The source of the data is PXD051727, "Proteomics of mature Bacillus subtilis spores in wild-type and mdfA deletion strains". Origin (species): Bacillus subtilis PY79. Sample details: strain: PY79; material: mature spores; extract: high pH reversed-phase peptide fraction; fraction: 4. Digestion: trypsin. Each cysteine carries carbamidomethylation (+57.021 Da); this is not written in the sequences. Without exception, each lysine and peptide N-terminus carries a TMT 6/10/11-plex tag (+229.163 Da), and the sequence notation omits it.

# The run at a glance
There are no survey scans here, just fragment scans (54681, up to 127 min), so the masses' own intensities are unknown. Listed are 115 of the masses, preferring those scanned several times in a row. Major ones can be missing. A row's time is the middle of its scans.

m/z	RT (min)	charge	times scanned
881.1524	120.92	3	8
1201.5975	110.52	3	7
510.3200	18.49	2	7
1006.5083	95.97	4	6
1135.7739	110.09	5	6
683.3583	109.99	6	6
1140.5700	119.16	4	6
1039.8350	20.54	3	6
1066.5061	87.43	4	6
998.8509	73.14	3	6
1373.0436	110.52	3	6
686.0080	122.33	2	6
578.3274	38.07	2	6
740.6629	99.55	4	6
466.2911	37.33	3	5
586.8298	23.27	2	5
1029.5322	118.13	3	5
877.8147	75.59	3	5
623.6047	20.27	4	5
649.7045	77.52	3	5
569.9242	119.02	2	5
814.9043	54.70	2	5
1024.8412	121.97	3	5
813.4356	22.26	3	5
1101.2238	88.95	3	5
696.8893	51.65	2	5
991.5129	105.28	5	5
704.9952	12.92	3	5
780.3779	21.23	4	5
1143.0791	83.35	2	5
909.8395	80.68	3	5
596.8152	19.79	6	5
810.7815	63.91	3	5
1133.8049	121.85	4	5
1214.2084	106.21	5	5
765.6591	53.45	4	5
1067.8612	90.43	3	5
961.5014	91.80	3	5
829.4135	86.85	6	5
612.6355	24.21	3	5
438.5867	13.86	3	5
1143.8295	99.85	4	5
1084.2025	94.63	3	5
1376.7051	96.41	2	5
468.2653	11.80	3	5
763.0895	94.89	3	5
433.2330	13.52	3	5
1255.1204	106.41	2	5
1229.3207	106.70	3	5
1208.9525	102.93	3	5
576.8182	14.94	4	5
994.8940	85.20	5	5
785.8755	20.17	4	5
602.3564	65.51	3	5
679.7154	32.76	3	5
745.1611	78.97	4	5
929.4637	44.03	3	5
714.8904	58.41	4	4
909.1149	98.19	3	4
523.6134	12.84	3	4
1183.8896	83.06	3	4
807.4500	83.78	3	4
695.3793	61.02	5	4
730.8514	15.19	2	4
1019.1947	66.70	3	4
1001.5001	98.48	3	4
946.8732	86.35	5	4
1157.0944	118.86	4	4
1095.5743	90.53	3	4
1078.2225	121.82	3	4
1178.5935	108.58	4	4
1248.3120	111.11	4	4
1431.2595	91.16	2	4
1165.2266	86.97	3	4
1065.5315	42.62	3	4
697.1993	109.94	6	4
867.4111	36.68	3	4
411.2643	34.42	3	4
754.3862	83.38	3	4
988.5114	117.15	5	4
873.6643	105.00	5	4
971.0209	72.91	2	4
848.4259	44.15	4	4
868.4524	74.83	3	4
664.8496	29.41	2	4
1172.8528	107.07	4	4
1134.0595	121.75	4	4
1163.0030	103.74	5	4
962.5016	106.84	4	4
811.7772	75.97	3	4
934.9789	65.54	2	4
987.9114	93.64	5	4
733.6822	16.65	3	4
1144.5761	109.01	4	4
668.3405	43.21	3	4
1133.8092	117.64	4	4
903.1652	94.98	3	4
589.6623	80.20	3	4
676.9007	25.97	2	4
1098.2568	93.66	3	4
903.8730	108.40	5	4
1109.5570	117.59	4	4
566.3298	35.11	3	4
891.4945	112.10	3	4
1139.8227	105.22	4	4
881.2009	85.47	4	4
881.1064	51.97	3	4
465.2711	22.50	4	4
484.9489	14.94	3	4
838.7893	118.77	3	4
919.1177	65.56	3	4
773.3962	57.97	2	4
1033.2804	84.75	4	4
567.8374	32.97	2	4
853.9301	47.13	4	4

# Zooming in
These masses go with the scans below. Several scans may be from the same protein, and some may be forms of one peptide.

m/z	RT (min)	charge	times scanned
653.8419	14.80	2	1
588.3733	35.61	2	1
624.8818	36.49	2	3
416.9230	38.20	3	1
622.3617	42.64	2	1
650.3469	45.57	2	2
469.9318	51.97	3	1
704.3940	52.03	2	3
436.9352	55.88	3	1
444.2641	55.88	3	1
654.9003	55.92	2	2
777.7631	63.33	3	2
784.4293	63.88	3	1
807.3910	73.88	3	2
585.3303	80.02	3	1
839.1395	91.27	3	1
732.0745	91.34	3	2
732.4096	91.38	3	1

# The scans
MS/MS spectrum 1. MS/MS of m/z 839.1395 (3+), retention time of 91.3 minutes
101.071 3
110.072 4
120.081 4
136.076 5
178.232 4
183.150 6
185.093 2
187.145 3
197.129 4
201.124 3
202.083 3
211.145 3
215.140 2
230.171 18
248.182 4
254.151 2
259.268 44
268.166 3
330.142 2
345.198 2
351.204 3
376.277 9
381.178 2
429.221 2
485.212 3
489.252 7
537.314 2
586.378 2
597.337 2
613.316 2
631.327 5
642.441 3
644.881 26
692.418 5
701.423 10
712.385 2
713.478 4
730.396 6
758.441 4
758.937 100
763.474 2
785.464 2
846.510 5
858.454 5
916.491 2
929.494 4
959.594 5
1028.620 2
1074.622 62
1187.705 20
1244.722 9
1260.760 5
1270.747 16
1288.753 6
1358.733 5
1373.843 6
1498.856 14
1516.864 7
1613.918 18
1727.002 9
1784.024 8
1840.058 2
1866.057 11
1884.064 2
Proposed peptide: SGDKIDITIDPIGTLSNQIG (0.99)
From: Oxaloacetate tautomerase YisK (yisK, O06724)
Peaks accounted for: Imm-Q at 101.071, int. PI-CO at 183.150, int. IT-CO at 187.145, int. IT-H2O at 197.129, int. LS at 201.124, int. SN at 202.083, int. PI at 211.145, int. IT at 215.140, cleaved tag at 230.171, int. PIG at 268.166, int. SNQ at 330.142, b3 at 489.252, int. DKI at 586.378, b8++ at 644.881, b9-H2O++ at 692.418, b9++ at 701.423, b10++ at 758.937, b4 at 846.510, b5 at 959.594, b6 at 1074.622, b7 at 1187.705, a8 at 1260.760, b8-H2O at 1270.747, b8 at 1288.753, b10-H2O at 1498.856, b10 at 1516.864, b11 at 1613.918, b12 at 1727.002, b13 at 1784.024

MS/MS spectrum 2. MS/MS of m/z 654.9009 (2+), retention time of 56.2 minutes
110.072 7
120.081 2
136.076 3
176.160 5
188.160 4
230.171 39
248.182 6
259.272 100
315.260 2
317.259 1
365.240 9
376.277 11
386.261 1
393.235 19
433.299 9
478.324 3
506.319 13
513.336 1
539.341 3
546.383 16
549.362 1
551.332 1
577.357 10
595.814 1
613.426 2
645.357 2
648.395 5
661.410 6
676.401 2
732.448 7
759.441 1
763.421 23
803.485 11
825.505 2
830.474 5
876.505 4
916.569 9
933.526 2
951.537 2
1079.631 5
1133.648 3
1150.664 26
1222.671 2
Proposed peptide: YLAADLGK (0.99)
From: Enoyl-[acyl-carrier-protein] reductase [NADH] FabI (fabI, P54616)
Peaks accounted for: Imm-Y at 136.076, cleaved tag at 230.171, a1 at 365.240, y1 at 376.277, b1 at 393.235, y2 at 433.299, a2 at 478.324, b2 at 506.319, y3 at 546.383, a3 at 549.362, b3 at 577.357, b4 at 648.395, y4 at 661.410, y5 at 732.448, b5 at 763.421, y6 at 803.485, b6 at 876.505, y7 at 916.569, b7 at 933.526

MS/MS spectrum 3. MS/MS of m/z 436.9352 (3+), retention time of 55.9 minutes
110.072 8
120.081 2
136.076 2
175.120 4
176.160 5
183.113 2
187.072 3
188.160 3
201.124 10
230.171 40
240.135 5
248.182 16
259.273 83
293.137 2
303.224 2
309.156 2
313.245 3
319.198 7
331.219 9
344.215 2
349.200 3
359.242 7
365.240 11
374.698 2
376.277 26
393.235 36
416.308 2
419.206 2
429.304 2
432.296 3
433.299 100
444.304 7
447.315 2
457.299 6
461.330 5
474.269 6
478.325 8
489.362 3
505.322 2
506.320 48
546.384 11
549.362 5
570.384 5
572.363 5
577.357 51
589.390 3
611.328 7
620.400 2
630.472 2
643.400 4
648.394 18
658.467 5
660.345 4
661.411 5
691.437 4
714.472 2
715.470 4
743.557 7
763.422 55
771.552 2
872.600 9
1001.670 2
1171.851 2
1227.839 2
Same neutral mass as scan 2, in a different charge state and at about the same time. Shared peaks include scan 2's b2, b3, b4, b5, y1, y2, y3 and y4.
Proposed peptide: YLAADLGK (0.99)
From: Enoyl-[acyl-carrier-protein] reductase [NADH] FabI (fabI, P54616)
Peaks accounted for: Imm-Y at 136.076, int. AD at 187.072, cleaved tag at 230.171, a1 at 365.240, y1 at 376.277, b1 at 393.235, y2 at 433.299, a2 at 478.325, b2 at 506.320, y3 at 546.384, a3 at 549.362, b3 at 577.357, a4 at 620.400, y4-H2O at 643.400, b4 at 648.394, y4 at 661.411, b5 at 763.422

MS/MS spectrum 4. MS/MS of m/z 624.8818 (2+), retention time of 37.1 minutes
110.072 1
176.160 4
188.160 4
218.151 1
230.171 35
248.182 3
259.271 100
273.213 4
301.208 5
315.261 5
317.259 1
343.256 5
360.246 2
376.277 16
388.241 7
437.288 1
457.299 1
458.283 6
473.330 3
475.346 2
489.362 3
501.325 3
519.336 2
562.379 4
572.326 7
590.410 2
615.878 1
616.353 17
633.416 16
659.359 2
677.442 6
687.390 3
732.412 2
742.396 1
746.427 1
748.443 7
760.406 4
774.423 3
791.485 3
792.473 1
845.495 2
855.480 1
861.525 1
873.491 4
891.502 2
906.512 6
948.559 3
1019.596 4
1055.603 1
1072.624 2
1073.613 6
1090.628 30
Proposed peptide: ASLDASVK (0.99)
From: Enoyl-[acyl-carrier-protein] reductase [NADH] FabI (fabI, P54616)
Peaks accounted for: cleaved tag at 230.171, a1 at 273.213, b1 at 301.208, a2 at 360.246, y1 at 376.277, b2 at 388.241, a3 at 473.330, y2 at 475.346, b3 at 501.325, y3 at 562.379, precursor-H2O++ at 615.878, b4 at 616.353, y4 at 633.416, b5 at 687.390, a6 at 746.427, y5 at 748.443, b6 at 774.423, a7 at 845.495, b7-H2O at 855.480, y6 at 861.525, b7 at 873.491, y7 at 948.559

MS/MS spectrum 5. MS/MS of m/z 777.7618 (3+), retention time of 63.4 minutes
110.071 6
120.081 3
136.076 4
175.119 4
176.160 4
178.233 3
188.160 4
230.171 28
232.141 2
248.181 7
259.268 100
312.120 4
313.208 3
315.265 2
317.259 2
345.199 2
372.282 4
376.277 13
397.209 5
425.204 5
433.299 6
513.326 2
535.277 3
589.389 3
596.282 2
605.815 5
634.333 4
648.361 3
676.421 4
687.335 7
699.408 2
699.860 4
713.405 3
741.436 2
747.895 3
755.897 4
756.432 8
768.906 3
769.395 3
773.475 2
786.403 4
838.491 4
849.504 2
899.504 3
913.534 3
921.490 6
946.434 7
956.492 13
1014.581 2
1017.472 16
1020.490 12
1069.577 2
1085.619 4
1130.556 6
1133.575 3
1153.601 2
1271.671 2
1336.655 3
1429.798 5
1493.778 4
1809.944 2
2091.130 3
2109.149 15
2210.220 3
Proposed peptide: GM(ox)TLEAGDIIATGT(-h2o)PSGVGK (0.70) or GM(ox)TLEAGDIIAT(-h2o)GTPSGVGK (0.15)
From: Oxaloacetate tautomerase YisK (yisK, O06724)
Fragments explained for the first candidate: cleaved tag at 230.171, y1 at 376.277, y2 at 433.299, b3 at 535.277, y4 at 589.389, b4 at 648.361, y5 at 676.421, b5-CH4SO at 713.405, precursor-CH4SO+++ at 756.432, y6 at 773.475, y8 at 913.534, b8-CH4SO at 956.492, y9 at 1014.581, b8 at 1020.490, b9-CH4SO at 1069.577, y10 at 1085.619, b9 at 1133.575

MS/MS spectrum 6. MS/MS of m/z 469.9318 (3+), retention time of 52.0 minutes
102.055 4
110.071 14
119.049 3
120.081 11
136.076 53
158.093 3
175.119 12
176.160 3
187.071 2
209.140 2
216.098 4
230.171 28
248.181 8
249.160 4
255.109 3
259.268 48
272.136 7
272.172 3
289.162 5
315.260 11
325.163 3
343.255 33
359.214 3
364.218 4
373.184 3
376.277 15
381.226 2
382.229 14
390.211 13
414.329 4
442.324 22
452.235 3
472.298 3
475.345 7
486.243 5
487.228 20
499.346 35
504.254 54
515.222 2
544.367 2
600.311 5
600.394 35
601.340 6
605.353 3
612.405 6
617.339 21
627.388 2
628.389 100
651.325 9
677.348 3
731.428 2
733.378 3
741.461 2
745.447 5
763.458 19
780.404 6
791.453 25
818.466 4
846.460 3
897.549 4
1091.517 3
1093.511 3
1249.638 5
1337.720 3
Proposed peptide: LVGEYLNTNR (0.99)
From: Enoyl-[acyl-carrier-protein] reductase [NADH] FabI (fabI, P54616)
Peaks accounted for: Imm-E at 102.055, Imm-Y at 136.076, y1-NH3 at 158.093, y1 at 175.119, int. GE at 187.071, int. NT at 216.098, cleaved tag at 230.171, y2-NH3 at 272.136, y2 at 289.162, a1 at 315.260, b1 at 343.255, y3-NH3 at 373.184, y3 at 390.211, a2 at 414.329, b2 at 442.324, y4-H2O at 486.243, y4-NH3 at 487.228, b3 at 499.346, y4 at 504.254, y5-NH3 at 600.311, a4 at 600.394, y5 at 617.339, b4 at 628.389, a5 at 763.458, y6 at 780.404, b5 at 791.453

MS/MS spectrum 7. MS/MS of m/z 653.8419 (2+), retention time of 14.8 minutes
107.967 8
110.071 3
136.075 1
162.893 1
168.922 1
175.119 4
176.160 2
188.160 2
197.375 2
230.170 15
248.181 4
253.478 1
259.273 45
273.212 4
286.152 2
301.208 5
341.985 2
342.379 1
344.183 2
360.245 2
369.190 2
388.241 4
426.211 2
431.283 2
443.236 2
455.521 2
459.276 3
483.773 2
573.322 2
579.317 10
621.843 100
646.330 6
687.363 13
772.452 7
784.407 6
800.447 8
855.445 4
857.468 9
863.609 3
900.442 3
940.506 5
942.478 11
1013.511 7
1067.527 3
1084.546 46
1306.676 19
Proposed peptide: ASAGGGGIGM(ox)QR (0.99)
From: Biotin carboxylase 2 (accC2, O34544)
Peaks accounted for: y1 at 175.119, cleaved tag at 230.170, a1 at 273.212, y2-NH3 at 286.152, b1 at 301.208, a2 at 360.245, b2 at 388.241, a3 at 431.283, y4-CH4SO at 443.236, b3 at 459.276, b5 at 573.322, precursor-CH4SO++ at 621.843, b7 at 687.363, a8 at 772.452, y9-CH4SO at 784.407, b8 at 800.447, y10-CH4SO at 855.445, b9 at 857.468, b10-CH4SO at 940.506, y11-CH4SO at 942.478, precursor at 1306.676

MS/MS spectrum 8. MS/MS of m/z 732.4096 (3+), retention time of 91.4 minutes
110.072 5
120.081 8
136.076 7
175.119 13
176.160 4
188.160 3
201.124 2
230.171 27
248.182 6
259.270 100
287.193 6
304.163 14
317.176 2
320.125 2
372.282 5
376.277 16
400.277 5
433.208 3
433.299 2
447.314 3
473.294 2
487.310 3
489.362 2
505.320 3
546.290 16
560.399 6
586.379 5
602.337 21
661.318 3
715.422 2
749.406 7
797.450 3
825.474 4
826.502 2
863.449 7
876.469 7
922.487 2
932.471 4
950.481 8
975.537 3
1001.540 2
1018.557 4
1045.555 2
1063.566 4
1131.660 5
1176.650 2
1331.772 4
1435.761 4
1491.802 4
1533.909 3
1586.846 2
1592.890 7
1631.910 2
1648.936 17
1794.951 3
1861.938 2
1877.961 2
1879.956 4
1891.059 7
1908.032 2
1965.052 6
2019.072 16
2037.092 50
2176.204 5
Proposed peptide: GISDFNSILKDIEER picked at isotope +1 (0.99)
From: Enoyl-[acyl-carrier-protein] reductase [NADH] FabI (fabI, P54616)
Peaks accounted for: Imm-F at 120.081, y1 at 175.119, cleaved tag at 230.171, b1 at 287.193, y2 at 304.163, a2 at 372.282, b2 at 400.277, y3 at 433.208, b3 at 487.310, y4 at 546.290, int. LKD at 586.379, b4 at 602.337, y5 at 661.318, int. KDIE at 715.422, b5 at 749.406, b6 at 863.449, a7 at 922.487, b7-H2O at 932.471, b7 at 950.481, y6-NH3 at 1001.540, b8-H2O at 1045.555, b8 at 1063.566, y7 at 1131.660, b9 at 1176.650, y9 at 1331.772, b10 at 1533.909, y11 at 1592.890, b11-NH3 at 1631.910, b11 at 1648.936, y13 at 1794.951, b13 at 1891.059, y14 at 1908.032

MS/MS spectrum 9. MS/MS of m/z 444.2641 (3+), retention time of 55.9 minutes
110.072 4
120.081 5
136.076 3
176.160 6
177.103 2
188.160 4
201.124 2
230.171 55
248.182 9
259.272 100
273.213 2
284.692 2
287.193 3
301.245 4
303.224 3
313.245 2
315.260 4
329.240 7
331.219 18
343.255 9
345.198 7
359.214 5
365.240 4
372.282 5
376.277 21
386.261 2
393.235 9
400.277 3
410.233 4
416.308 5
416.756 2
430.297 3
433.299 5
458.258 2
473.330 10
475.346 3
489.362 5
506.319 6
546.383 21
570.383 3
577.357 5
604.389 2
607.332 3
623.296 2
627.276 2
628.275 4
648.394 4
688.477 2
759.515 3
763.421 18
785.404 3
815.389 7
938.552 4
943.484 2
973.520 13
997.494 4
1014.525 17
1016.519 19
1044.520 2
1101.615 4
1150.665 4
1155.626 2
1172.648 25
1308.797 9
Compared with scan 2, this peptide measures about 21.98 Da heavier. Shared peaks include scan 2's b1, b2, b3, b4, y1, y2 and y3. Shifted by that mass: that scan's b5 to 785.404, y7 to 938.552.
Proposed peptide: YLAADLGK with a sodium ion in place of a proton (+21.982 Da) (unlocalised) (0.90)
From: Enoyl-[acyl-carrier-protein] reductase [NADH] FabI (fabI, P54616)
Peaks accounted for: Imm-Y at 136.076, cleaved tag at 230.171, a1 at 365.240, y1 at 376.277, b1 at 393.235, y2 at 433.299, b2 at 506.319, y3 at 546.383, b3 at 577.357, b4 at 648.394, b5 at 785.404, y7 at 938.552

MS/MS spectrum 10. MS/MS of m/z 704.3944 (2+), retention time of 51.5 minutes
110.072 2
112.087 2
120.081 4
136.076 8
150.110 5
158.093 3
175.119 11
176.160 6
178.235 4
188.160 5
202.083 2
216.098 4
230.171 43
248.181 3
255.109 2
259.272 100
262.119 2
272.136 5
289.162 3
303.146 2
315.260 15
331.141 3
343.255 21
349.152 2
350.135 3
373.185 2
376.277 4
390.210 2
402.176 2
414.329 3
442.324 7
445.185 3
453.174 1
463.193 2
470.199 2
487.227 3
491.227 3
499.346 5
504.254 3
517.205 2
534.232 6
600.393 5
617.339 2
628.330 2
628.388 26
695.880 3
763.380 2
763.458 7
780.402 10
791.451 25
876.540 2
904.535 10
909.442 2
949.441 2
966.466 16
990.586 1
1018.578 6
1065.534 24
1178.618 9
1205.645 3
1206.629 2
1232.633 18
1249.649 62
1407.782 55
The same neutral mass as scan 6, at another charge and at about the same time. Recurring here: scan 6's b4, b5, y1, y2, y3, y4, y5 and y6.
Proposed peptide: LVGEYLNTNR (0.99)
From: Enoyl-[acyl-carrier-protein] reductase [NADH] FabI (fabI, P54616)
Peaks accounted for: Imm-R-NH3 at 112.087, Imm-Y at 136.076, y1-NH3 at 158.093, y1 at 175.119, cleaved tag at 230.171, y2-NH3 at 272.136, y2 at 289.162, a1 at 315.260, b1 at 343.255, int. GEY at 350.135, y3-NH3 at 373.185, y3 at 390.210, a2 at 414.329, b2 at 442.324, y4-NH3 at 487.227, b3 at 499.346, y4 at 504.254, a4 at 600.393, y5 at 617.339, b4 at 628.388, precursor-NH3++ at 695.880, y6-NH3 at 763.380, a5 at 763.458, y6 at 780.402, b5 at 791.451, a6 at 876.540, b6 at 904.535, y7 at 909.442, y8-NH3 at 949.441, y8 at 966.466, a7 at 990.586, b7 at 1018.578, y9 at 1065.534, precursor at 1407.782

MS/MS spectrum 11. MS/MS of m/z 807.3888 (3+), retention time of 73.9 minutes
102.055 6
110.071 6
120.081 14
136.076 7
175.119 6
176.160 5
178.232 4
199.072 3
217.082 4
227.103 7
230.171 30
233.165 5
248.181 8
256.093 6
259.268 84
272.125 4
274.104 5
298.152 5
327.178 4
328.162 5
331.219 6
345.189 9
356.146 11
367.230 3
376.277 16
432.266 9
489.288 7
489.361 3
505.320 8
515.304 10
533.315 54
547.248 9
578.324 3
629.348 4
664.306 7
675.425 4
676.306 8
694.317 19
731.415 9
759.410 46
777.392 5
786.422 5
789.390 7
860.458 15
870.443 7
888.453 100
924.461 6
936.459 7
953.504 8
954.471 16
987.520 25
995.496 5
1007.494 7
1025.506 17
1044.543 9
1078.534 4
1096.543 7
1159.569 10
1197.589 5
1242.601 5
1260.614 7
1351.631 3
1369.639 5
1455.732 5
Proposed peptide: TTTPEEVGDTAAFLFSDM(ox)SR (0.99)
From: Enoyl-[acyl-carrier-protein] reductase [NADH] FabI (fabI, P54616)
Peaks accounted for: Imm-E at 102.055, Imm-F at 120.081, y1 at 175.119, int. DT-H2O at 199.072, int. DT at 217.082, int. PE at 227.103, cleaved tag at 230.171, int. GDT-H2O at 256.093, int. VGD at 272.125, int. GDT at 274.104, b1 at 331.219, y3-CH4SO at 345.189, int. PEE at 356.146, b2 at 432.266, a3 at 505.320, b3-H2O at 515.304, b3 at 533.315, y5-CH4SO at 547.248, y6-CH4SO at 694.317, a5 at 731.415, b5 at 759.410, a6 at 860.458, b6-H2O at 870.443, b6 at 888.453, y8-CH4SO at 954.471, b7 at 987.520, y9-CH4SO at 1025.506, b8 at 1044.543, y10-CH4SO at 1096.543, b9 at 1159.569, y11-CH4SO at 1197.589, b10-H2O at 1242.601, b10 at 1260.614, y13-CH4SO at 1369.639

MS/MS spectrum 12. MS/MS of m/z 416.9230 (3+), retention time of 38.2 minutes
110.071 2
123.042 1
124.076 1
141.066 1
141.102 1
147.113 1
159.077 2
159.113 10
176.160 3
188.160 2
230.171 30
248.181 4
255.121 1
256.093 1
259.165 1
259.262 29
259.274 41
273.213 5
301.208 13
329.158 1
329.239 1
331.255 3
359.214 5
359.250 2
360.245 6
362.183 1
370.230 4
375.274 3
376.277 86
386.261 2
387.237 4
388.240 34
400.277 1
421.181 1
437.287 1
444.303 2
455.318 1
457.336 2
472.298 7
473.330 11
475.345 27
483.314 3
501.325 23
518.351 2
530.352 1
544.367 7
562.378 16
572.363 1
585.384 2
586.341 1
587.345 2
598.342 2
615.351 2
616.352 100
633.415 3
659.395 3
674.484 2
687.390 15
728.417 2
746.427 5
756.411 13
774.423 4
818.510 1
Same neutral mass as scan 4, at another charge. Shared peaks include scan 4's b3, b4, b5, b6, y1, y2, y3 and y4.
Proposed peptide: ASLDASVK (0.99)
From: Enoyl-[acyl-carrier-protein] reductase [NADH] FabI (fabI, P54616)
Peaks accounted for: int. AS-H2O at 141.066, int. AS at 159.077, cleaved tag at 230.171, a1 at 273.213, b1 at 301.208, y1-NH3 at 359.250, a2 at 360.245, b2-H2O at 370.230, y1 at 376.277, b2 at 388.240, y2-H2O at 457.336, a3 at 473.330, y2 at 475.345, b3-H2O at 483.314, b3 at 501.325, y3-H2O at 544.367, y3 at 562.378, b4-H2O at 598.342, b4 at 616.352, y4 at 633.415, a5 at 659.395, b5 at 687.390, a6 at 746.427, b6-H2O at 756.411, b6 at 774.423

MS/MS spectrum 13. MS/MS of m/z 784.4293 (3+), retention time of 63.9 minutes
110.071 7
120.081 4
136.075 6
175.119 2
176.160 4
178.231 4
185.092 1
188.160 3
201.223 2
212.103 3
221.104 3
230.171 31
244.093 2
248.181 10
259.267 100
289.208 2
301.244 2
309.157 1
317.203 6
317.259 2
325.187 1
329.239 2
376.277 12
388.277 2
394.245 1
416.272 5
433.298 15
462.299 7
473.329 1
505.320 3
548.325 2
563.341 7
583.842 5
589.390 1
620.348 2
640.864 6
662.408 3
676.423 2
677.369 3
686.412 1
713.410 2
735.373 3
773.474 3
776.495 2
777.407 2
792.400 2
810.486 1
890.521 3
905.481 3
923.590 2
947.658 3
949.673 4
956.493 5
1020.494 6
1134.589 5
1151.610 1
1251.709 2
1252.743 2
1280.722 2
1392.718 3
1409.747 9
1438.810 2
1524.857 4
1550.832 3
Proposed peptide: GM(ox)TLEAGDIIATGTPSGVGK picked at isotope +2 (0.90)
From: Oxaloacetate tautomerase YisK (yisK, O06724)
Peaks accounted for: cleaved tag at 230.171, y1 at 376.277, y2-NH3 at 416.272, y2 at 433.298, y4 at 589.390, y5 at 676.423, b5-CH4SO at 713.410, y6 at 773.474, b5 at 777.407, b8-CH4SO at 956.493, b8 at 1020.494

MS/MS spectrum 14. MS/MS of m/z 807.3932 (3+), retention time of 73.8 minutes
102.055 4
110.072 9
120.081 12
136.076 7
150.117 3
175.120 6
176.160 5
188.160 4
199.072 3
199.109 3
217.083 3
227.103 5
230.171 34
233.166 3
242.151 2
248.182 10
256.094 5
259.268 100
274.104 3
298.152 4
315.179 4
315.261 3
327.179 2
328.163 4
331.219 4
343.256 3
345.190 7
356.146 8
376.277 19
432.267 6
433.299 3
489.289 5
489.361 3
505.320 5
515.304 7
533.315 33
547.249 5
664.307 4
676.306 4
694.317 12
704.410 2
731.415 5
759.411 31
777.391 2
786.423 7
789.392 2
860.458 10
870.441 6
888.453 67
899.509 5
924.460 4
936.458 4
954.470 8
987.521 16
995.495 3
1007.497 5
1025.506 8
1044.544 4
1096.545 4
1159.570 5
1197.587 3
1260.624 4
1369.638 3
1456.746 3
Same precursor as scan 11 and at about the same time. Recurring here: that scan's b3, b5, b6, b7, b8, b9, b10 and y1.
Proposed peptide: TTTPEEVGDTAAFLFSDM(ox)SR (0.90)
From: Enoyl-[acyl-carrier-protein] reductase [NADH] FabI (fabI, P54616)
Peaks accounted for: Imm-E at 102.055, Imm-F at 120.081, y1 at 175.120, cleaved tag at 230.171, int. GDT-H2O at 256.094, int. GDT at 274.104, b1 at 331.219, y3-CH4SO at 345.190, int. PEE at 356.146, b2 at 432.267, a3 at 505.320, b3-H2O at 515.304, b3 at 533.315, y5-CH4SO at 547.249, y6-CH4SO at 694.317, a5 at 731.415, b5 at 759.411, a6 at 860.458, b6-H2O at 870.441, b6 at 888.453, y8-CH4SO at 954.470, b7 at 987.521, y9-CH4SO at 1025.506, b8 at 1044.544, y10-CH4SO at 1096.545, b9 at 1159.570, y11-CH4SO at 1197.587, b10 at 1260.624, y13-CH4SO at 1369.638

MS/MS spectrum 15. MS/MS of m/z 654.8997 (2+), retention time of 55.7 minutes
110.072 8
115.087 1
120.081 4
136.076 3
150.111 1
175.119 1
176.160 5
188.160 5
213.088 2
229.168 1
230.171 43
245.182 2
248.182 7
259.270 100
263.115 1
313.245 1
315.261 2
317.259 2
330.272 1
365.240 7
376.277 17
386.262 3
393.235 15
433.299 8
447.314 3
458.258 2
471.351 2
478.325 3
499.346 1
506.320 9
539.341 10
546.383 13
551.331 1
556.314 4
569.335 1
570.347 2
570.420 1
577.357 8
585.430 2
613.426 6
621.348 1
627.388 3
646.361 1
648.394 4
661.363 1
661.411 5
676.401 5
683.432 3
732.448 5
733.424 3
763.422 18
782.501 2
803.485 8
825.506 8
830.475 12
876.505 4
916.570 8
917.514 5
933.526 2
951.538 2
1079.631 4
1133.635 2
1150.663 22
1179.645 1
Same neutral mass as scan 3, at another charge and at about the same time. Shared peaks include scan 3's b2, b3, b4, b5, y1, y2, y3 and y4.
Proposed peptide: YLAADLGK (0.99)
From: Enoyl-[acyl-carrier-protein] reductase [NADH] FabI (fabI, P54616)
Peaks accounted for: Imm-Y at 136.076, cleaved tag at 230.171, a1 at 365.240, y1 at 376.277, b1 at 393.235, y2 at 433.299, a2 at 478.325, b2 at 506.320, y3 at 546.383, b3 at 577.357, b4 at 648.394, y4 at 661.411, y5 at 732.448, b5 at 763.422, y6 at 803.485, b6 at 876.505, y7 at 916.570, b7 at 933.526

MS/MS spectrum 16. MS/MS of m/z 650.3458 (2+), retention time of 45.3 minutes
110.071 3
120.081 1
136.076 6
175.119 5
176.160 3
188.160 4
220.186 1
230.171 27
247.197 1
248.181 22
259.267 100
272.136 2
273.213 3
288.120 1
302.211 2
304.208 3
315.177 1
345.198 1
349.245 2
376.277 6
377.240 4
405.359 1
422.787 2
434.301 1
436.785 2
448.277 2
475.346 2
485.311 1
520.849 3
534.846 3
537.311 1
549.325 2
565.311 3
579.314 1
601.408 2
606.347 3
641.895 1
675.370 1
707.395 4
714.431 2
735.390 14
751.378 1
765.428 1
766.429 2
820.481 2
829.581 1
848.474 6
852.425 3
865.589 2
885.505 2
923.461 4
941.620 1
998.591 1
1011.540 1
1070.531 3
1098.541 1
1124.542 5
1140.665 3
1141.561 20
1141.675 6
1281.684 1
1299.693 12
Proposed peptide: FATGELYNR (0.99)
From: Oxaloacetate tautomerase YisK (yisK, O06724)
Peaks accounted for: Imm-F at 120.081, Imm-Y at 136.076, y1 at 175.119, cleaved tag at 230.171, y2-NH3 at 272.136, a1 at 349.245, b1 at 377.240, b2 at 448.277, b3 at 549.325, y4 at 565.311, b4 at 606.347, a5 at 707.395, b5 at 735.390, y6 at 751.378, a6 at 820.481, b6 at 848.474, y7 at 852.425, y8 at 923.461, b7 at 1011.540, precursor at 1299.693

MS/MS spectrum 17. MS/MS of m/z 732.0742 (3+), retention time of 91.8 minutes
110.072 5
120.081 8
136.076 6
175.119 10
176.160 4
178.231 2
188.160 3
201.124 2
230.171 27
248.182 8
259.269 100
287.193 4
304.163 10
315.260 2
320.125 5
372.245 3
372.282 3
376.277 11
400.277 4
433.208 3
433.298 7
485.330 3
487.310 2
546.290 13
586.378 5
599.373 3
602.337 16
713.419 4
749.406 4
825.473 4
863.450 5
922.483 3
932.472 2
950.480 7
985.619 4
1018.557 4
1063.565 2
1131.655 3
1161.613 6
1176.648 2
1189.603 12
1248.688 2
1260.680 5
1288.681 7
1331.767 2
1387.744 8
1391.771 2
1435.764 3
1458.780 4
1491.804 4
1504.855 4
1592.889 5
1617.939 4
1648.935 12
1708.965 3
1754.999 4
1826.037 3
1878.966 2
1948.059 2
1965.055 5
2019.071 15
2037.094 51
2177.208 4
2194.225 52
Proposed peptide: GISDFNSILKDIEER (0.99)
From: Enoyl-[acyl-carrier-protein] reductase [NADH] FabI (fabI, P54616)
Peaks accounted for: Imm-F at 120.081, y1 at 175.119, cleaved tag at 230.171, b1 at 287.193, y2 at 304.163, a2 at 372.282, b2 at 400.277, y3 at 433.208, b3 at 487.310, y4 at 546.290, int. LKD at 586.378, b4 at 602.337, b5 at 749.406, b6 at 863.450, a7 at 922.483, b7-H2O at 932.472, b7 at 950.480, b8 at 1063.565, y7 at 1131.655, b9 at 1176.648, y9 at 1331.767, y11 at 1592.889, b11 at 1648.935, precursor at 2194.225

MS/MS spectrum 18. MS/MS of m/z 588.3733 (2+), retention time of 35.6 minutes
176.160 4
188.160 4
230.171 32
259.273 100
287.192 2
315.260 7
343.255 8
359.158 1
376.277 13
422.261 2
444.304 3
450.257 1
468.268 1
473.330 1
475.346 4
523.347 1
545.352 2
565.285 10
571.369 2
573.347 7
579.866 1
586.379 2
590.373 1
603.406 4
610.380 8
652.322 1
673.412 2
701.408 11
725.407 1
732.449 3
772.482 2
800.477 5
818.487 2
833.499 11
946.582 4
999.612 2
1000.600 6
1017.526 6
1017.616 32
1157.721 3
Proposed peptide: not identified

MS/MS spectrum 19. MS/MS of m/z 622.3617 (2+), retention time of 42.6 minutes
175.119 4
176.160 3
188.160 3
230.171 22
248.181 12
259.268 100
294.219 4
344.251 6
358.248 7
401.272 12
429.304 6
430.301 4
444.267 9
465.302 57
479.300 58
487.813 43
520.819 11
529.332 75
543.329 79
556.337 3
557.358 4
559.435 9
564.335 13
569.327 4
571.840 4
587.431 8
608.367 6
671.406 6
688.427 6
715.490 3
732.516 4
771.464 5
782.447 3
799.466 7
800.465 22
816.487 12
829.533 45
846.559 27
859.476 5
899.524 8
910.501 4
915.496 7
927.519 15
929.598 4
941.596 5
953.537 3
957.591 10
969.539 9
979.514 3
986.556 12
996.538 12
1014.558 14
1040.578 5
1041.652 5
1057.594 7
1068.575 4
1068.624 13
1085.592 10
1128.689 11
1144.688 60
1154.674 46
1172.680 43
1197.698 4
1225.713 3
Proposed peptide: unidentified

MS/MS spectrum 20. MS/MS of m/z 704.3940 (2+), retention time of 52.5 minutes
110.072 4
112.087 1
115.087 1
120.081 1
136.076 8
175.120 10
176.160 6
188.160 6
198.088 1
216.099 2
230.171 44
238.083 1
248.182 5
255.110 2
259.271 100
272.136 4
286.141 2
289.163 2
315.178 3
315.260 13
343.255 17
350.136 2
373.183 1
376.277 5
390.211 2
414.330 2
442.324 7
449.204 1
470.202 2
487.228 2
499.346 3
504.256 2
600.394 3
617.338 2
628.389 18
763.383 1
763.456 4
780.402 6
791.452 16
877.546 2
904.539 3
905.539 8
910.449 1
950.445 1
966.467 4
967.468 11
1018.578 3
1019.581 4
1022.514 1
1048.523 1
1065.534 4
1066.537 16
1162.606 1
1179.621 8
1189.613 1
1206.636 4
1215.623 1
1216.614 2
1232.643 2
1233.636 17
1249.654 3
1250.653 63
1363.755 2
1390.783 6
The same neutral mass as scan 6, in a different charge state. Recurring here: scan 6's b4, b5, y1, y2, y3, y4, y5 and y6.
Proposed peptide: LVGEYLNTNR (0.99)
From: Enoyl-[acyl-carrier-protein] reductase [NADH] FabI (fabI, P54616)
Peaks accounted for: Imm-R-NH3 at 112.087, Imm-Y at 136.076, y1 at 175.120, cleaved tag at 230.171, y2-NH3 at 272.136, int. VGE at 286.141, y2 at 289.163, a1 at 315.260, b1 at 343.255, int. GEY at 350.136, y3-NH3 at 373.183, y3 at 390.211, a2 at 414.330, b2 at 442.324, int. VGEY at 449.204, y4-NH3 at 487.228, b3 at 499.346, y4 at 504.256, a4 at 600.394, y5 at 617.338, b4 at 628.389, y6-NH3 at 763.383, a5 at 763.456, y6 at 780.402, b5 at 791.452, b6 at 904.539, y8 at 966.467, b7 at 1018.578, b7 13C at 1019.581, y9 at 1065.534

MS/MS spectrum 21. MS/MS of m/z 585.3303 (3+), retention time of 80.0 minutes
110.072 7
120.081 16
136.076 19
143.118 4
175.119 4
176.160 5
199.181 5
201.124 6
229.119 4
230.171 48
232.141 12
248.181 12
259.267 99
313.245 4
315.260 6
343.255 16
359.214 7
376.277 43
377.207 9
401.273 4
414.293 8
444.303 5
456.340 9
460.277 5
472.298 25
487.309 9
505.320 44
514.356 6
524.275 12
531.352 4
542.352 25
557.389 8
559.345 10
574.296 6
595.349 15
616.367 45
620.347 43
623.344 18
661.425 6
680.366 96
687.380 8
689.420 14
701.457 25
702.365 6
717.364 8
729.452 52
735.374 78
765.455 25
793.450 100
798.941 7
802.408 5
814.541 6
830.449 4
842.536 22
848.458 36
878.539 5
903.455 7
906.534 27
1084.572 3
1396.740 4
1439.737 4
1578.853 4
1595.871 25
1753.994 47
Proposed peptide: M(ox)FVGLIIDDEK (0.99)
From: Oxaloacetate tautomerase YisK (yisK, O06724)
Peaks accounted for: Imm-F at 120.081, int. ID-CO at 201.124, int. ID at 229.119, cleaved tag at 230.171, y1 at 376.277, b1 at 377.207, b2-CH4SO at 460.277, y2-H2O at 487.309, y2 at 505.320, b2 at 524.275, b3-CH4SO at 559.345, a3 at 595.349, b4-CH4SO at 616.367, y3 at 620.347, b3 at 623.344, b4 at 680.366, y4-H2O at 717.364, b5-CH4SO at 729.452, y4 at 735.374, a5 at 765.455, b5 at 793.450, y5-H2O at 830.449, b6-CH4SO at 842.536, y5 at 848.458, a6 at 878.539, b6 at 906.534, precursor at 1753.994
Further peaks fit a co-eluting peptide: IAQFYTDLNIDGR (3+, m/z 585.65): y1 at 175.119, y2 at 232.141, b2 at 414.293, b3 at 542.352, y5 at 574.296, y6 at 687.380, b4 at 689.420, y7 at 802.408, y8 at 903.455

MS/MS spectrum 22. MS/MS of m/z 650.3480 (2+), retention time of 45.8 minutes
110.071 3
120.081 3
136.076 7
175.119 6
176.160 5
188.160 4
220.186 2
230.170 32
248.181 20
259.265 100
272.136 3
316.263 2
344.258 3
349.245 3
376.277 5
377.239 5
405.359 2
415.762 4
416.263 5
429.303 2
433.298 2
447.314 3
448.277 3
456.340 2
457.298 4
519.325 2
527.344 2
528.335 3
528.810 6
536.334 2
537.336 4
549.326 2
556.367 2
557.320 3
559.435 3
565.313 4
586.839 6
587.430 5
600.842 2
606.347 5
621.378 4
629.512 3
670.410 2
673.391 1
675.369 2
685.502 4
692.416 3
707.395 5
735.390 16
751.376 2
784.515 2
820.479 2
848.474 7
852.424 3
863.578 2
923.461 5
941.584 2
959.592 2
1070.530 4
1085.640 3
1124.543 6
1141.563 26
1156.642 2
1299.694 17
Same precursor as scan 16. The peaks in common include that scan's b4, b5, b6, y1, y4, y6, y7 and y8.
Proposed peptide: FATGELYNR (0.99)
From: Oxaloacetate tautomerase YisK (yisK, O06724)
Peaks accounted for: Imm-F at 120.081, Imm-Y at 136.076, y1 at 175.119, cleaved tag at 230.170, y2-NH3 at 272.136, a1 at 349.245, b1 at 377.239, b2 at 448.277, b3 at 549.326, y4 at 565.313, b4 at 606.347, a5 at 707.395, b5 at 735.390, y6 at 751.376, a6 at 820.479, b6 at 848.474, y7 at 852.424, y8 at 923.461, precursor at 1299.694

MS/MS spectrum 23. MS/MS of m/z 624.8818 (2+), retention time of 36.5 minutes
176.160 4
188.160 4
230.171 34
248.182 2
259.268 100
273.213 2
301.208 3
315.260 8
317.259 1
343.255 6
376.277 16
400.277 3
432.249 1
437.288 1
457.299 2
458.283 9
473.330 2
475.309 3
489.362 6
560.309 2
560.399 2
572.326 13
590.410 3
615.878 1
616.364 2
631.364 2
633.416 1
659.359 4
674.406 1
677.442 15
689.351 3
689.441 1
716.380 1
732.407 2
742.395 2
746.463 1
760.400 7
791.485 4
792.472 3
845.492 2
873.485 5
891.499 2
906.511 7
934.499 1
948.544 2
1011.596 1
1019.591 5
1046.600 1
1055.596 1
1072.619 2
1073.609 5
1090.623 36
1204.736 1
The same precursor as scan 4. Shared peaks include that scan's b1, b7, y1 and y4.
Proposed peptide: ASLDASVK (0.60)
From: Enoyl-[acyl-carrier-protein] reductase [NADH] FabI (fabI, P54616), if the peptide is right
Peaks accounted for: cleaved tag at 230.171, a1 at 273.213, b1 at 301.208, y1 at 376.277, a3 at 473.330, precursor-H2O++ at 615.878, y4 at 633.416, a7 at 845.492, b7 at 873.485

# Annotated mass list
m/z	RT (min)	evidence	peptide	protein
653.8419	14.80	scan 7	ASAGGGGIGM(ox)QR	accC2
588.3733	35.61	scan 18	unlabelled	-
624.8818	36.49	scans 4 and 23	ASLDASVK	fabI
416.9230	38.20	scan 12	ASLDASVK	fabI
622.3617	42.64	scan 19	unlabelled	-
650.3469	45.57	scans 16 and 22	FATGELYNR	yisK
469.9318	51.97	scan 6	LVGEYLNTNR	fabI
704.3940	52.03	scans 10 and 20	LVGEYLNTNR	fabI
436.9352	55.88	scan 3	YLAADLGK	fabI
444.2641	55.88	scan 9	YLAADLGK with a sodium ion in place of a proton (+21.982 Da) (unlocalised)	fabI
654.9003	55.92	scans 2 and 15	YLAADLGK	fabI
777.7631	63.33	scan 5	GM(ox)TLEAGDIIATGT(-h2o)PSGVGK (site uncertain)	yisK
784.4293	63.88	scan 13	GM(ox)TLEAGDIIATGTPSGVGK picked at isotope +2	yisK
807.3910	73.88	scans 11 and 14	TTTPEEVGDTAAFLFSDM(ox)SR	fabI
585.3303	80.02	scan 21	M(ox)FVGLIIDDEK	yisK
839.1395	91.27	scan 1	SGDKIDITIDPIGTLSNQIG	yisK
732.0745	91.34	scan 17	GISDFNSILKDIEER	fabI
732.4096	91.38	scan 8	GISDFNSILKDIEER picked at isotope +1	fabI

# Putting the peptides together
- Scans 1, 5, 13, 16, 21 and 22: 4 peptides of Oxaloacetate tautomerase YisK (yisK, O06724). These scans cover residues 3-22, 253-272 and 282-301 of its 301 residues.
- Scans 2, 3, 4, 6, 8, 9, 10, 11, 12, 14, 15, 17 and 20: 5 peptides of Enoyl-[acyl-carrier-protein] reductase [NADH] FabI (fabI, P54616). These scans cover residues 103-112, 166-181, 201-215 and 221-240 of its 258 residues. Scan 23 may belong here too.